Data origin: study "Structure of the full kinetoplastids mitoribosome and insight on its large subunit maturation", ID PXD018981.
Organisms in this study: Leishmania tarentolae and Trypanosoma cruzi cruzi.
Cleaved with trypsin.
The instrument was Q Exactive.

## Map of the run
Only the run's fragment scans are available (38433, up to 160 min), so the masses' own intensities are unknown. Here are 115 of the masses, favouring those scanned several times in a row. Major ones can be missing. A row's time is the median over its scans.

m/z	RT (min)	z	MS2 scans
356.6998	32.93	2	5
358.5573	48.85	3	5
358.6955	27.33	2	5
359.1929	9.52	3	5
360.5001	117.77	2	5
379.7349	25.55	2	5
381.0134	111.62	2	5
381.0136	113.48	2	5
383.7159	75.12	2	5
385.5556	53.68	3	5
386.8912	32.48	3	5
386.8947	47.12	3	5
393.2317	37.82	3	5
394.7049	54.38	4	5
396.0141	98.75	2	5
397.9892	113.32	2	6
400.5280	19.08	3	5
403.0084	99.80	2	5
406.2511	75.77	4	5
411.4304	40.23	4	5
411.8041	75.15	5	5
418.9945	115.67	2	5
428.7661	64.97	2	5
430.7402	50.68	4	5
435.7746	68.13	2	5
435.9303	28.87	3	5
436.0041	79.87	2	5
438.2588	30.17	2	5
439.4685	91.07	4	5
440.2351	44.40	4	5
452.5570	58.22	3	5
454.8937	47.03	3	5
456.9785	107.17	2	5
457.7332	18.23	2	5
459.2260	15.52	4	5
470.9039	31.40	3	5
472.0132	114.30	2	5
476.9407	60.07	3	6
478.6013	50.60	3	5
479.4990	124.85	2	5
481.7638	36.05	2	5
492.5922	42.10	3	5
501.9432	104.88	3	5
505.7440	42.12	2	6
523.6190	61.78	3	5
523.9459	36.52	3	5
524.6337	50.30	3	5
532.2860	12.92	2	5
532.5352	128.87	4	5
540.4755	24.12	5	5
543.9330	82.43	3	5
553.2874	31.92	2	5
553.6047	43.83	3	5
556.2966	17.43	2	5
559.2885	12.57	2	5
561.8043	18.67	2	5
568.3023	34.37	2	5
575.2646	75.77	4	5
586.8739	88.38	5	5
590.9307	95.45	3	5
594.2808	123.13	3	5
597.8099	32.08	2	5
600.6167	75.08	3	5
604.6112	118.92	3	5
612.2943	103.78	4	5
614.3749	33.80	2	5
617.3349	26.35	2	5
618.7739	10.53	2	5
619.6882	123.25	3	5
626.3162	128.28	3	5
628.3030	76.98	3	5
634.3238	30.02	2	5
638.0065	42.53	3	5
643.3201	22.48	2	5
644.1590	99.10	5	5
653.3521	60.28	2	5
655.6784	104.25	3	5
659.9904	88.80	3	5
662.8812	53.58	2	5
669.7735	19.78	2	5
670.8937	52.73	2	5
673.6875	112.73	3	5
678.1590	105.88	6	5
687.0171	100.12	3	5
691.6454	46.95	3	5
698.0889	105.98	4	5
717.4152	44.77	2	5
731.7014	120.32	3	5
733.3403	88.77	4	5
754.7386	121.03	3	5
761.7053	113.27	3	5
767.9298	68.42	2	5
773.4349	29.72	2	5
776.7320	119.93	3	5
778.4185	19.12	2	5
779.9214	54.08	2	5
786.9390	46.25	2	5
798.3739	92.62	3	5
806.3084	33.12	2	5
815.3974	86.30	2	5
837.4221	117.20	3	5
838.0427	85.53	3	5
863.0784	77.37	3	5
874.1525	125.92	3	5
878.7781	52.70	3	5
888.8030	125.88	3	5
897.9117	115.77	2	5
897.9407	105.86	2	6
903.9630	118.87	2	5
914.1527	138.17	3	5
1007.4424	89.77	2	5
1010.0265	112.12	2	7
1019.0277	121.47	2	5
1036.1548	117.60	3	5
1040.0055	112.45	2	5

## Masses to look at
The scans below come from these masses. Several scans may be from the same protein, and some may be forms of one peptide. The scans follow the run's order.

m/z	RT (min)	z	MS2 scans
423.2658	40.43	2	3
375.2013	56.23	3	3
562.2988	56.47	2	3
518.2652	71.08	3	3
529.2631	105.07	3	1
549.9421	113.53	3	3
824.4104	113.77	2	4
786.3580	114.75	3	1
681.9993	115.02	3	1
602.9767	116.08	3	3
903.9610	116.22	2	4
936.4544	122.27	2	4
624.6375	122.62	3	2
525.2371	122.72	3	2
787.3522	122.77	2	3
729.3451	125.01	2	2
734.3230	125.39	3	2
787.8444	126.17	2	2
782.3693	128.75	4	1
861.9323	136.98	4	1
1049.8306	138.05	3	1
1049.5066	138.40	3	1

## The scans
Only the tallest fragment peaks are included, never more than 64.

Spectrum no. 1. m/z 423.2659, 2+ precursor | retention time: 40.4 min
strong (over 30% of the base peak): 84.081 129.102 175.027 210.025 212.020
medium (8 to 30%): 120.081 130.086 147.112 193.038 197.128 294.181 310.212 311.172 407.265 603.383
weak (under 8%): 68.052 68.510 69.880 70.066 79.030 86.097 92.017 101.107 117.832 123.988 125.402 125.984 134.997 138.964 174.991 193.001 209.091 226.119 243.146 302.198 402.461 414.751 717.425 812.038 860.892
Top candidate: KNPVIFK 0.99
Source protein: Uncharacterized protein (C4B63_84g23, A0A2V2UUB6, Trypanosoma cruzi)
Fragment matches: {"Imm-K-NH3": 84.081, "y1-H2O": 129.102, "y2": 294.181, "y1": 147.112, "y5": 603.383, "y1-NH3": 130.086, "Imm-F": 120.081, "int(NPV)": 311.172, "y3": 407.265, "int(PVI)": 310.212, "parent-NH3²⁺": 414.751, "Imm-P": 70.066, "Imm-L/I": 86.097, "y6": 717.425, "b2-NH3": 226.119, "y5²⁺": 302.198, "b2": 243.146, "a1": 101.107}

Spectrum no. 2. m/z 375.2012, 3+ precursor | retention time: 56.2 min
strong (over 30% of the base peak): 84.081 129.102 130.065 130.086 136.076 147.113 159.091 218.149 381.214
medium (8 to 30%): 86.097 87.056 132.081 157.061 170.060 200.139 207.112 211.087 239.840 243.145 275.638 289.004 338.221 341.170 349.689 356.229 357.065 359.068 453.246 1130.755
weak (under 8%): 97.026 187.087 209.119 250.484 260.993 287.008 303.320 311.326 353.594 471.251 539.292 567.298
Top candidate: KNLNSWYAK 0.99
Source protein: Small ribosomal subunit protein uS5 C-terminal domain-containing protein (C3747_40g133, A0A2V2V3D5, Trypanosoma cruzi)
Fragment matches: {"Imm-K-NH3": 84.081, "y1-H2O": 129.102, "Imm-W": 159.091, "y2": 218.149, "y3": 381.214, "y1": 147.113, "Imm-Y": 136.076, "y1-NH3": 130.086, "y2-H2O": 200.139, "Imm-L/I": 86.097, "Imm-N": 87.056, "b2": 243.145, "y4-NH3²⁺": 275.638, "b3": 356.229, "b3-H2O": 338.221, "b4-NH3": 453.246, "b5-H2O": 539.292}

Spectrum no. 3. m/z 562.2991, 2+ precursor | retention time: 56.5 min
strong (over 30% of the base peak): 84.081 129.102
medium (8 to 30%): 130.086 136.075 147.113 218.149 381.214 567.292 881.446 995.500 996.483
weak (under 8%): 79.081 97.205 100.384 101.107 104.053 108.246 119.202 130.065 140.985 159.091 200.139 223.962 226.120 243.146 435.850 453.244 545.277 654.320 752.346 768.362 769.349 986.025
The same neutral mass as scan 2, at another charge and at about the same time. The peaks in common include scan 2's b2, y1, y2 and y3.
Top candidate: KNLNSWYAK 0.99
Source protein: Small ribosomal subunit protein uS5 C-terminal domain-containing protein (C3747_40g133, A0A2V2V3D5, Trypanosoma cruzi)
Fragment matches: {"Imm-K-NH3": 84.081, "y1-H2O": 129.102, "y1": 147.113, "y2": 218.149, "y8": 995.500, "Imm-Y": 136.075, "y1-NH3": 130.086, "y7": 881.446, "y3": 381.214, "y4": 567.292, "a1": 101.107, "b2-NH3": 226.120, "y5": 654.320, "y6": 768.362, "b2": 243.146, "Imm-W": 159.091, "y2-H2O": 200.139, "b4-NH3": 453.244}

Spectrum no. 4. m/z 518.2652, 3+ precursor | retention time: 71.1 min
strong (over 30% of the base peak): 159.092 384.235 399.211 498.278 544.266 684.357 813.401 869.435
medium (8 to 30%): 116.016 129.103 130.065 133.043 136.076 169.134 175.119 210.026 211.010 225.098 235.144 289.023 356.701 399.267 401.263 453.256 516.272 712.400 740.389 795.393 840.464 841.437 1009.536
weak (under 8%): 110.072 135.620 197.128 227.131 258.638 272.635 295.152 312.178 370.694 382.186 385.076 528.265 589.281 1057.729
Top candidate: RVQC(+57.02)PVEWVSHR 0.99
Source protein: Uncharacterized protein (C4B63_84g23, A0A2V2UUB6, Trypanosoma cruzi)
Fragment matches: {"b4": 544.266, "y6": 813.401, "y5": 684.357, "y3": 399.211, "y4": 498.278, "Imm-W": 159.092, "b3": 384.235, "b7": 869.435, "b6": 740.389, "int(PV-CO)": 169.134, "y1": 175.119, "a4": 516.272, "y6-H2O": 795.393, "Imm-C(cam)": 133.043, "a7": 841.437, "int(SH)": 225.098, "b4²⁺": 272.635, "y3-NH3": 382.186, "Imm-H": 110.072, "b6²⁺": 370.694, "y2-NH3": 295.152, "y2": 312.178, "int(PV)": 197.128}

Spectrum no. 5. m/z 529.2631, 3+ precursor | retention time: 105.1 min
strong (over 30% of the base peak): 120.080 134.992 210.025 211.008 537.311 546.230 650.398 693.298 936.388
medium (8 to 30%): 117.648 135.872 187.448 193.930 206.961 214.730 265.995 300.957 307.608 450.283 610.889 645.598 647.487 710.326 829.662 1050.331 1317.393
Top candidate: (-17.03)-QRYDFQDLSFRK 0.90
Source protein: Uncharacterized protein (C4B63_84g23, A0A2V2UUB6, Trypanosoma cruzi)
Fragment matches: {"b4": 546.230, "y4": 537.311, "Imm-F": 120.080, "b5": 693.298, "b7": 936.388, "y5": 650.398, "y3": 450.283}

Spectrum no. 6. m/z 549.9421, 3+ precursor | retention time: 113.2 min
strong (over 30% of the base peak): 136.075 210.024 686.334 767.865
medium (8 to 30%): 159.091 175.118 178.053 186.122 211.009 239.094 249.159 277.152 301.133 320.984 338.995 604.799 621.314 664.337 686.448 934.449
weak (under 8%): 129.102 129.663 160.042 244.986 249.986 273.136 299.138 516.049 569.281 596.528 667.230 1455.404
Top candidate: IYYAWMRPGSFTR 0.99
Source protein: Small ribosomal subunit protein uS5 C-terminal domain-containing protein (C3747_40g133, A0A2V2V3D5, Trypanosoma cruzi)
Fragment matches: {"y11²⁺": 686.334, "Imm-Y": 136.075, "y12²⁺": 767.865, "a2": 249.159, "y10²⁺": 604.799, "y6": 664.337, "b2": 277.152, "Imm-W": 159.091, "y1": 175.118, "y8-NH3": 934.449, "y9²⁺": 569.281}

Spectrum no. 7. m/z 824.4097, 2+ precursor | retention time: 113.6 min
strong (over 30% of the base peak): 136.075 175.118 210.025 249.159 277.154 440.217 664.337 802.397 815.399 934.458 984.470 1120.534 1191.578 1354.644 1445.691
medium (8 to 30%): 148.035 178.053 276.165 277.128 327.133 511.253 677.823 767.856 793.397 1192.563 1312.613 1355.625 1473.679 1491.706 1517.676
The same neutral mass as scan 6, in a different charge state and at about the same time. Recurring here: that scan's b2, y1, y6 and y12²⁺.
Top candidate: IYYAWMRPGSFTR 0.98
Source protein: Small ribosomal subunit protein uS5 C-terminal domain-containing protein (C3747_40g133, A0A2V2V3D5, Trypanosoma cruzi)
Fragment matches: {"b2": 277.154, "a2": 249.159, "y6": 664.337, "y1": 175.118, "Imm-Y": 136.075, "y8-NH3": 934.458, "b11-H2O": 1354.644, "y10-NH3": 1191.578, "b3": 440.217, "parent-H2O²⁺": 815.399, "b9-H2O": 1120.534, "b7": 984.470, "a12": 1445.691, "y12²⁺": 767.856, "b12": 1473.679, "b11-NH3": 1355.625, "b4": 511.253, "b11-H2O²⁺": 677.823, "int(YY)": 327.133, "y2": 276.165}

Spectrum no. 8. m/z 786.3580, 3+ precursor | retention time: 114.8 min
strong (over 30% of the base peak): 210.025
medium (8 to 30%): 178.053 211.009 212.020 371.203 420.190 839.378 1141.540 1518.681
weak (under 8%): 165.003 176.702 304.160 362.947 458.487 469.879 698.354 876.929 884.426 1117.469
Top candidate: RVDPETWQEVYDPHWDER 0.90
Source protein: Uncharacterized protein (C4B63_84g23, A0A2V2UUB6, Trypanosoma cruzi)
Fragment matches: {"y6": 839.378, "y6²⁺": 420.190, "b3": 371.203, "b12": 1518.681, "b7": 884.426, "y8": 1117.469, "b6": 698.354, "y2": 304.160}

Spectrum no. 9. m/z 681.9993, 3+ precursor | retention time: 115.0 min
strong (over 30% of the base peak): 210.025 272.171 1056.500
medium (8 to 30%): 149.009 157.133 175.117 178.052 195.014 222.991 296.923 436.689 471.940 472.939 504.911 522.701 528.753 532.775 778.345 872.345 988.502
Top candidate: AIHRYNWDPLPMYDPR 0.90
Source protein: Uncharacterized protein (C4B63_84g23, A0A2V2UUB6, Trypanosoma cruzi)
Fragment matches: {"y2": 272.171, "b8": 1056.500, "y6": 778.345, "b8²⁺": 528.753, "y8": 988.502, "y1": 175.117, "a2": 157.133}

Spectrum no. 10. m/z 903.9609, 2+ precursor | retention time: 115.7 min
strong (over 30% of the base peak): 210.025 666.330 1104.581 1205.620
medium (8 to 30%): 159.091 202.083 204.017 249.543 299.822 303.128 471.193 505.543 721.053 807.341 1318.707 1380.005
Top candidate: SNTWLTPDLIPQEHR 0.90
Source protein: Small ribosomal subunit protein uS5 C-terminal domain-containing protein (C3747_40g133, A0A2V2V3D5, Trypanosoma cruzi)
Fragment matches: {"y9": 1104.581, "y5": 666.330, "y10": 1205.620, "y11": 1318.707, "b3": 303.128, "b2": 202.083, "Imm-W": 159.091, "b4-H2O": 471.193}

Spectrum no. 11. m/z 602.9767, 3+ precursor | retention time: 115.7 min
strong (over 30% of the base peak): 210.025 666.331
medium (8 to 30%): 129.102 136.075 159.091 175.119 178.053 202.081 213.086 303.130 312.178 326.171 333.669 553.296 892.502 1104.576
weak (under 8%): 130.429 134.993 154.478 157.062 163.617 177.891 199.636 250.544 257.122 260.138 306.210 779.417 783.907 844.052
The same neutral mass as scan 10, in a different charge state and at about the same time. Shared peaks include scan 10's b2, b3, y5 and y9.
Top candidate: SNTWLTPDLIPQEHR 0.99
Source protein: Small ribosomal subunit protein uS5 C-terminal domain-containing protein (C3747_40g133, A0A2V2V3D5, Trypanosoma cruzi)
Fragment matches: {"y5": 666.331, "b2": 202.081, "int(PDL)": 326.171, "y5²⁺": 333.669, "int(PD)": 213.086, "y1": 175.119, "y9": 1104.576, "Imm-W": 159.091, "y2": 312.178, "b3": 303.130, "y7": 892.502, "y6": 779.417}

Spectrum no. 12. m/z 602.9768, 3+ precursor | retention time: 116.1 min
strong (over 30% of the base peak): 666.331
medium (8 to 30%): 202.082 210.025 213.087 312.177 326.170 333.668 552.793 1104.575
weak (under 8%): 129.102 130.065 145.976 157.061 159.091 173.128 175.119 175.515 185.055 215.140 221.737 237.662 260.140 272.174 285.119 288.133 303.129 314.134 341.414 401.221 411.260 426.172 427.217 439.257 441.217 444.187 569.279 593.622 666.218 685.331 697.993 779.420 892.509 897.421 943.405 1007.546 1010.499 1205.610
The same precursor as scan 11 and at about the same time. Shared peaks include scan 11's b3, y1, y2, y5, y5²⁺, y6, y7 and y9.
Top candidate: SNTWLTPDLIPQEHR 0.99
Source protein: Small ribosomal subunit protein uS5 C-terminal domain-containing protein (C3747_40g133, A0A2V2V3D5, Trypanosoma cruzi)
Fragment matches: {"y5": 666.331, "y9": 1104.575, "y5²⁺": 333.668, "int(PDL)": 326.170, "b2": 202.082, "int(PD)": 213.087, "y2": 312.177, "y9²⁺": 552.793, "b3": 303.129, "Imm-W": 159.091, "y6": 779.420, "y4": 569.279, "int(TW-CO)": 260.140, "int(TW)": 288.133, "b2-NH3": 185.055, "y7": 892.509, "y1": 175.119, "b3-H2O": 285.119, "int(PDLI)": 439.257, "int(TPD)": 314.134, "y10": 1205.610, "b9-H2O": 1010.499, "int(TWL)": 401.221, "b6-H2O": 685.331, "y3": 441.217, "b8-H2O": 897.421, "int(LTPD)": 427.217, "int(LT)": 215.140}

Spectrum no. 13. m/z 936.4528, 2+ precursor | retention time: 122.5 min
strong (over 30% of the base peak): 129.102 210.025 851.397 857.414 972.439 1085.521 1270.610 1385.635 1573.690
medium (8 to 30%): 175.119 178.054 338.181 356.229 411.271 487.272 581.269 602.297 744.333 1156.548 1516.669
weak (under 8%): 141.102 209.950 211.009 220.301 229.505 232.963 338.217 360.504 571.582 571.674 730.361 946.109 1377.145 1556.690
Top candidate: GLKGMDNAIDLYNEYR 0.99
Source protein: Small ribosomal subunit protein uS5 C-terminal domain-containing protein (C3747_40g133, A0A2V2V3D5, Trypanosoma cruzi)
Fragment matches: {"y13": 1573.690, "y7": 972.439, "y11": 1385.635, "y14²⁺": 851.397, "y10": 1270.610, "y6": 857.414, "y8": 1085.521, "y9": 1156.548, "y2": 338.181, "y5": 744.333, "y4": 581.269, "b4": 356.229, "b6": 602.297, "y12": 1516.669, "y1": 175.119, "b5": 487.272, "y13-NH3": 1556.690, "b4-H2O": 338.217}

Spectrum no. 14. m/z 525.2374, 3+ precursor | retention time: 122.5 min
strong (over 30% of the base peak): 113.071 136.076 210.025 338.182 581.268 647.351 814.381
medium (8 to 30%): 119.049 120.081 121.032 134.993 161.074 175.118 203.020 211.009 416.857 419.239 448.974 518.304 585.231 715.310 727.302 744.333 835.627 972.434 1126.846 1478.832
Against scan 13, the neutral mass is about 298.20 Da lighter. The peaks in common include that scan's y1, y2, y4, y5 and y7.
Top candidate: GMDNAIDLYNEYR 0.90
Source protein: Small ribosomal subunit protein uS5 C-terminal domain-containing protein (C3747_40g133, A0A2V2V3D5, Trypanosoma cruzi)
Fragment matches: {"Imm-Y": 136.076, "y4": 581.268, "y2": 338.182, "y5": 744.333, "y7": 972.434, "b6-NH3": 585.231, "y1": 175.118, "y5-NH3": 727.302, "a2": 161.074}

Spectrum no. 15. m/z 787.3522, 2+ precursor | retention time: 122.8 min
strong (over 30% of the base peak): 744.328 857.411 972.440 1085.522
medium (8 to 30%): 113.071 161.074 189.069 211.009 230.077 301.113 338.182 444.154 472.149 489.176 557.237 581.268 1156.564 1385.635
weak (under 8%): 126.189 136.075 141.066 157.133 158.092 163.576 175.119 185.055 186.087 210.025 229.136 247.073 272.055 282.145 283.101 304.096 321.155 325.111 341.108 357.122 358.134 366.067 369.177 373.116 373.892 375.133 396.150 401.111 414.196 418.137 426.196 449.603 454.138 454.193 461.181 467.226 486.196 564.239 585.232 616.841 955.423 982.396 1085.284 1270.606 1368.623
The same neutral mass as scan 14, at another charge and at about the same time. Shared peaks include that scan's y1, y2, y4, y5 and y7.
Top candidate: GMDNAIDLYNEYR 0.99
Source protein: Small ribosomal subunit protein uS5 C-terminal domain-containing protein (C3747_40g133, A0A2V2V3D5, Trypanosoma cruzi)
Fragment matches: {"y7": 972.440, "y8": 1085.522, "y6": 857.411, "y5": 744.328, "b5-NH3": 472.149, "y4": 581.268, "b5": 489.176, "y9": 1156.564, "y2": 338.182, "a2": 161.074, "int(DN)": 230.077, "b2": 189.069, "int(DNA)": 301.113, "y11": 1385.635, "y1": 175.119, "y10": 1270.606, "b4-NH3": 401.111, "b4": 418.137, "b3": 304.096, "int(NA)": 186.087, "y3": 467.226, "y7-NH3": 955.423, "y2-NH3": 321.155, "b6-NH3": 585.232, "y1-NH3": 158.092, "int(MD)": 247.073, "a5": 461.181, "Imm-Y": 136.075, "y4-NH3": 564.239, "int(DNAI)": 414.196}

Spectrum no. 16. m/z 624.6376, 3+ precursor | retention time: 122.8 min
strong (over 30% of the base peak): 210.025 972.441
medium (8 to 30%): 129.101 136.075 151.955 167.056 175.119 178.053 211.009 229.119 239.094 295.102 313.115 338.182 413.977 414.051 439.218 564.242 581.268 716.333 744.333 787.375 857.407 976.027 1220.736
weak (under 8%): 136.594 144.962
Same neutral mass as scan 13, at another charge and at about the same time. Recurring here: that scan's y1, y2, y4, y5, y6 and y7.
Top candidate: GLKGMDNAIDLYNEYR 0.99
Source protein: Small ribosomal subunit protein uS5 C-terminal domain-containing protein (C3747_40g133, A0A2V2V3D5, Trypanosoma cruzi)
Fragment matches: {"y7": 972.441, "y5": 744.333, "b8": 787.375, "Imm-Y": 136.075, "y1": 175.119, "y4": 581.268, "y2": 338.182, "y6": 857.407, "y4-NH3": 564.242, "b7": 716.333, "int(ID)": 229.119}

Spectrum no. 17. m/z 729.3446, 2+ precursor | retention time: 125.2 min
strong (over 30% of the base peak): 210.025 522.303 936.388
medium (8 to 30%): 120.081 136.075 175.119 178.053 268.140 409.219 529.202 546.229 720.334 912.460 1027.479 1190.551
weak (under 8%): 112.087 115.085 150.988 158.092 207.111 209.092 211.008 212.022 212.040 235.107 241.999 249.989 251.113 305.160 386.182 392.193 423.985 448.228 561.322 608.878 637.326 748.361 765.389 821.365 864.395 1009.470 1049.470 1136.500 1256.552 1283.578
Against scan 5, the neutral mass is about 128.09 Da lighter. The peaks in common include scan 5's b4 and b7. Moved by the same mass: that scan's y4 to 409.219 (y3 here), y5 to 522.303 (y4 here).
Top candidate: (-17.03)-QRYDFQDLSFR 0.99
Source protein: Uncharacterized protein (C4B63_84g23, A0A2V2UUB6, Trypanosoma cruzi)
Fragment matches: {"y4": 522.303, "b7": 936.388, "y7": 912.460, "y1": 175.119, "b4": 546.229, "b2": 268.140, "y9": 1190.551, "parent-H2O²⁺": 720.334, "y3": 409.219, "Imm-Y": 136.075, "y8": 1027.479, "b4-NH3": 529.202, "Imm-F": 120.081, "y6": 765.389, "y2-NH3": 305.160, "y5": 637.326, "b8": 1049.470, "b9": 1136.500, "y3-NH3": 392.193, "b2-NH3": 251.113, "y1-NH3": 158.092, "b10": 1283.578, "Imm-R-NH3": 112.087, "y6-NH3": 748.361, "b6": 821.365, "y8-H2O": 1009.470, "int(SF)": 235.107, "int(SF-CO)": 207.111}

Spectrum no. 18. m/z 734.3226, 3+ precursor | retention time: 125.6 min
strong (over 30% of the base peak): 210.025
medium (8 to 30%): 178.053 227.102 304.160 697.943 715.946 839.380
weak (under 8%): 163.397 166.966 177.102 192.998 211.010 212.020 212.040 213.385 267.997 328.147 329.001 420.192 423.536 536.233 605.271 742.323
Compared with scan 8, the neutral mass is about 156.11 Da lighter. Recurring here: scan 8's y2, y6 and y6²⁺.
Top candidate: VDPETWQEVYDPHWDER 0.90
Source protein: Uncharacterized protein (C4B63_84g23, A0A2V2UUB6, Trypanosoma cruzi)
Fragment matches: {"y2": 304.160, "y6": 839.380, "y6²⁺": 420.192, "y4": 605.271, "y5": 742.323}

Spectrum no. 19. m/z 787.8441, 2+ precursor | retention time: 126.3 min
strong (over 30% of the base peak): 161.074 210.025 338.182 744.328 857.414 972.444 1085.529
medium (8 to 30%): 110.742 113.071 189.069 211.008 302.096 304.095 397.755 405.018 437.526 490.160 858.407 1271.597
Compared with scan 14, the neutral mass is about 0.98 Da heavier. The peaks in common include that scan's y2, y5 and y7.
Top candidate: (+42.01)-M(+15.99)DNAIDLYNEYR 0.90
Source protein: Small ribosomal subunit protein uS5 C-terminal domain-containing protein (C3747_40g133, A0A2V2V3D5, Trypanosoma cruzi)
Fragment matches: {"y7": 972.444, "y8": 1085.529, "y6": 857.414, "y5": 744.328, "y2": 338.182, "b4": 490.160}

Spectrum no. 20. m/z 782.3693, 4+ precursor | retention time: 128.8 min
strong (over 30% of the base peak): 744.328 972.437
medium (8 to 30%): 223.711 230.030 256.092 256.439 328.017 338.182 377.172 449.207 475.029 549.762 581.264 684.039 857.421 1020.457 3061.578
Top candidate: DSAEAVAHAADSKGLKGMDN(+0.98)AIDLYNEYR with an M+1 precursor 0.50 / DSAEAVAHAADSKGLKGMDNAIDLYNEYR with an M+2 precursor 0.10
A deamidated peptide is hard to tell from a heavier isotope of the unmodified one.
Source protein: Small ribosomal subunit protein uS5 C-terminal domain-containing protein (C3747_40g133, A0A2V2V3D5, Trypanosoma cruzi), if the peptide is right
Fragment matches, assuming the first: {"y7": 972.437, "y5": 744.328, "y4": 581.264, "b3-H2O": 256.092, "y2": 338.182}

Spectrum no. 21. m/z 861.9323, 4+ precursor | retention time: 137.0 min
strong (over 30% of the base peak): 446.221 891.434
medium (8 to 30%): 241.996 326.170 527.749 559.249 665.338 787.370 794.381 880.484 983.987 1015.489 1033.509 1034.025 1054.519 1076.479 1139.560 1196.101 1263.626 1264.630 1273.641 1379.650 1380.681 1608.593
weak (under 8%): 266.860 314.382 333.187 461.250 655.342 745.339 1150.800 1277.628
Top candidate: GLKGMDNAIDLYNEYRIVPDLYPEGFQWK 0.90
Source protein: Small ribosomal subunit protein uS5 C-terminal domain-containing protein (C3747_40g133, A0A2V2V3D5, Trypanosoma cruzi)
Fragment matches: {"y7": 891.434, "y7²⁺": 446.221, "b20²⁺": 1139.560, "y5": 665.338, "y11": 1379.650, "b21²⁺": 1196.101, "b18²⁺": 1033.509, "b10": 1015.489, "int(PEGFQ)": 559.249, "y20-NH3²⁺": 1264.630, "b17²⁺": 983.987, "y6": 794.381, "b12-H2O": 1273.641, "y8²⁺": 527.749, "b8": 787.370, "int(PDL)": 326.170, "b22²⁺": 1277.628, "y2": 333.187, "y3": 461.250}

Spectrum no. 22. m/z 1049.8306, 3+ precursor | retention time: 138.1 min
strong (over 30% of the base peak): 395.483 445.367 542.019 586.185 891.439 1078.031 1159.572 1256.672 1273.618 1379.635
Top candidate: GMDNAIDLYN(+0.98)EYRIVPDLYPEGFQWK 0.50
Source protein: Small ribosomal subunit protein uS5 C-terminal domain-containing protein (C3747_40g133, A0A2V2V3D5, Trypanosoma cruzi), if the peptide is right
Fragment matches: {"y20²⁺": 1273.618, "y7": 891.439, "y18²⁺": 1159.572, "y17²⁺": 1078.031}

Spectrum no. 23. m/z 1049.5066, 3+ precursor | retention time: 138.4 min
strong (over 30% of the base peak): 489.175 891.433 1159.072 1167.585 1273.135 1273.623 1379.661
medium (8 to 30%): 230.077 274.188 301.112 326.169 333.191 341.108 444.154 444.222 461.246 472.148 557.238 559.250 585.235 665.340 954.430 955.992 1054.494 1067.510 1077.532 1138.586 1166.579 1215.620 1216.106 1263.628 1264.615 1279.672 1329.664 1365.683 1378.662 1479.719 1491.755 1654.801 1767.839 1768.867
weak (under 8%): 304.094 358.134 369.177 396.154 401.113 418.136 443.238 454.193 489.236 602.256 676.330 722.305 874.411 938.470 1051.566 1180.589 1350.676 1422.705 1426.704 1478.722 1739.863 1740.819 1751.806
Relative to scan 21, this peptide measures about 298.20 Da lighter. Recurring here: scan 21's y2, y3, y5, y7 and y11. Shifted by that mass: that scan's b8 to 489.175 (b5 here).
Top candidate: GMDNAIDLYNEYRIVPDLYPEGFQWK 0.99
Source protein: Small ribosomal subunit protein uS5 C-terminal domain-containing protein (C3747_40g133, A0A2V2V3D5, Trypanosoma cruzi)
Fragment matches: {"y11": 1379.661, "y7": 891.433, "y20²⁺": 1273.135, "b5": 489.175, "y9": 1167.585, "y18²⁺": 1159.072, "b5-NH3": 472.148, "y19²⁺": 1215.620, "y21²⁺": 1329.664, "y5": 665.340, "y8": 1054.494, "b15": 1767.839, "y2": 333.191, "int(PDL)": 326.169, "y17²⁺": 1077.532, "int(DN)": 230.077, "y3": 461.246, "int(PEGFQ)": 559.250, "b6-NH3": 585.235, "y10-H2O": 1264.615, "int(DNA)": 301.112, "y15²⁺": 955.992, "y24²⁺": 1479.719, "y3-NH3": 444.222, "y7-NH3": 874.411, "y12": 1478.722, "b6": 602.256, "b4": 418.136, "y3-H2O": 443.238, "b4-NH3": 401.113, "b3": 304.094, "int(PDLY)": 489.236}

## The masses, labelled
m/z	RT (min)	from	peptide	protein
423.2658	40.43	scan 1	KNPVIFK	Uncharacterized protein (A0A2V2UUB6)
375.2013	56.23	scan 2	KNLNSWYAK	Small ribosomal subunit protein uS5 C-terminal domain-containing protein (A0A2V2V3D5)
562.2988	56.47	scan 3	KNLNSWYAK	Small ribosomal subunit protein uS5 C-terminal domain-containing protein (A0A2V2V3D5)
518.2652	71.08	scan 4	RVQC(+57.02)PVEWVSHR	Uncharacterized protein (A0A2V2UUB6)
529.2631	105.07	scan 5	(-17.03)-QRYDFQDLSFRK	Uncharacterized protein (A0A2V2UUB6)
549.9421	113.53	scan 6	IYYAWMRPGSFTR	Small ribosomal subunit protein uS5 C-terminal domain-containing protein (A0A2V2V3D5)
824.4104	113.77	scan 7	IYYAWMRPGSFTR	Small ribosomal subunit protein uS5 C-terminal domain-containing protein (A0A2V2V3D5)
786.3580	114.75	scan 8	RVDPETWQEVYDPHWDER	Uncharacterized protein (A0A2V2UUB6)
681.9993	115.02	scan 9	AIHRYNWDPLPMYDPR	Uncharacterized protein (A0A2V2UUB6)
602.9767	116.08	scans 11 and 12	SNTWLTPDLIPQEHR	Small ribosomal subunit protein uS5 C-terminal domain-containing protein (A0A2V2V3D5)
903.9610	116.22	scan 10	SNTWLTPDLIPQEHR	Small ribosomal subunit protein uS5 C-terminal domain-containing protein (A0A2V2V3D5)
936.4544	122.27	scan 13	GLKGMDNAIDLYNEYR	Small ribosomal subunit protein uS5 C-terminal domain-containing protein (A0A2V2V3D5)
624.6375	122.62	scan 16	GLKGMDNAIDLYNEYR	Small ribosomal subunit protein uS5 C-terminal domain-containing protein (A0A2V2V3D5)
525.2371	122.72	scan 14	GMDNAIDLYNEYR	Small ribosomal subunit protein uS5 C-terminal domain-containing protein (A0A2V2V3D5)
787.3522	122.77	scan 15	GMDNAIDLYNEYR	Small ribosomal subunit protein uS5 C-terminal domain-containing protein (A0A2V2V3D5)
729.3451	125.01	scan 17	(-17.03)-QRYDFQDLSFR	Uncharacterized protein (A0A2V2UUB6)
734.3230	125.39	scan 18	VDPETWQEVYDPHWDER	Uncharacterized protein (A0A2V2UUB6)
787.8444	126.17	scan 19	(+42.01)-M(+15.99)DNAIDLYNEYR	Small ribosomal subunit protein uS5 C-terminal domain-containing protein (A0A2V2V3D5)
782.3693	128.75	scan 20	DSAEAVAHAADSKGLKGMDN(+0.98)AIDLYNEYR with an M+1 precursor (only a guess)	Small ribosomal subunit protein uS5 C-terminal domain-containing protein (A0A2V2V3D5), if the peptide is right
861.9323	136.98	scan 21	GLKGMDNAIDLYNEYRIVPDLYPEGFQWK	Small ribosomal subunit protein uS5 C-terminal domain-containing protein (A0A2V2V3D5)
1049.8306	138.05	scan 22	GMDNAIDLYN(+0.98)EYRIVPDLYPEGFQWK (uncertain)	Small ribosomal subunit protein uS5 C-terminal domain-containing protein (A0A2V2V3D5), if the peptide is right
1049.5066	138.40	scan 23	GMDNAIDLYNEYRIVPDLYPEGFQWK	Small ribosomal subunit protein uS5 C-terminal domain-containing protein (A0A2V2V3D5)

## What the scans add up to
- Scans 1, 4, 5, 8, 9, 17 and 18: 7 peptides of Uncharacterized protein (C4B63_84g23, A0A2V2UUB6, Trypanosoma cruzi). These scans cover residues 10-16, 34-49, 57-74, 105-116 and 124-135 of its 153 residues.
- Scans 2, 3, 6, 7, 10, 11, 12, 13, 14, 15, 16, 19, 21 and 23: 8 peptides of Small ribosomal subunit protein uS5 C-terminal domain-containing protein (C3747_40g133, A0A2V2V3D5, Trypanosoma cruzi). These scans cover residues 10-18, 28-40, 79-107 and 119-133 of its 434 residues. Scans 20 and 22 may belong here too.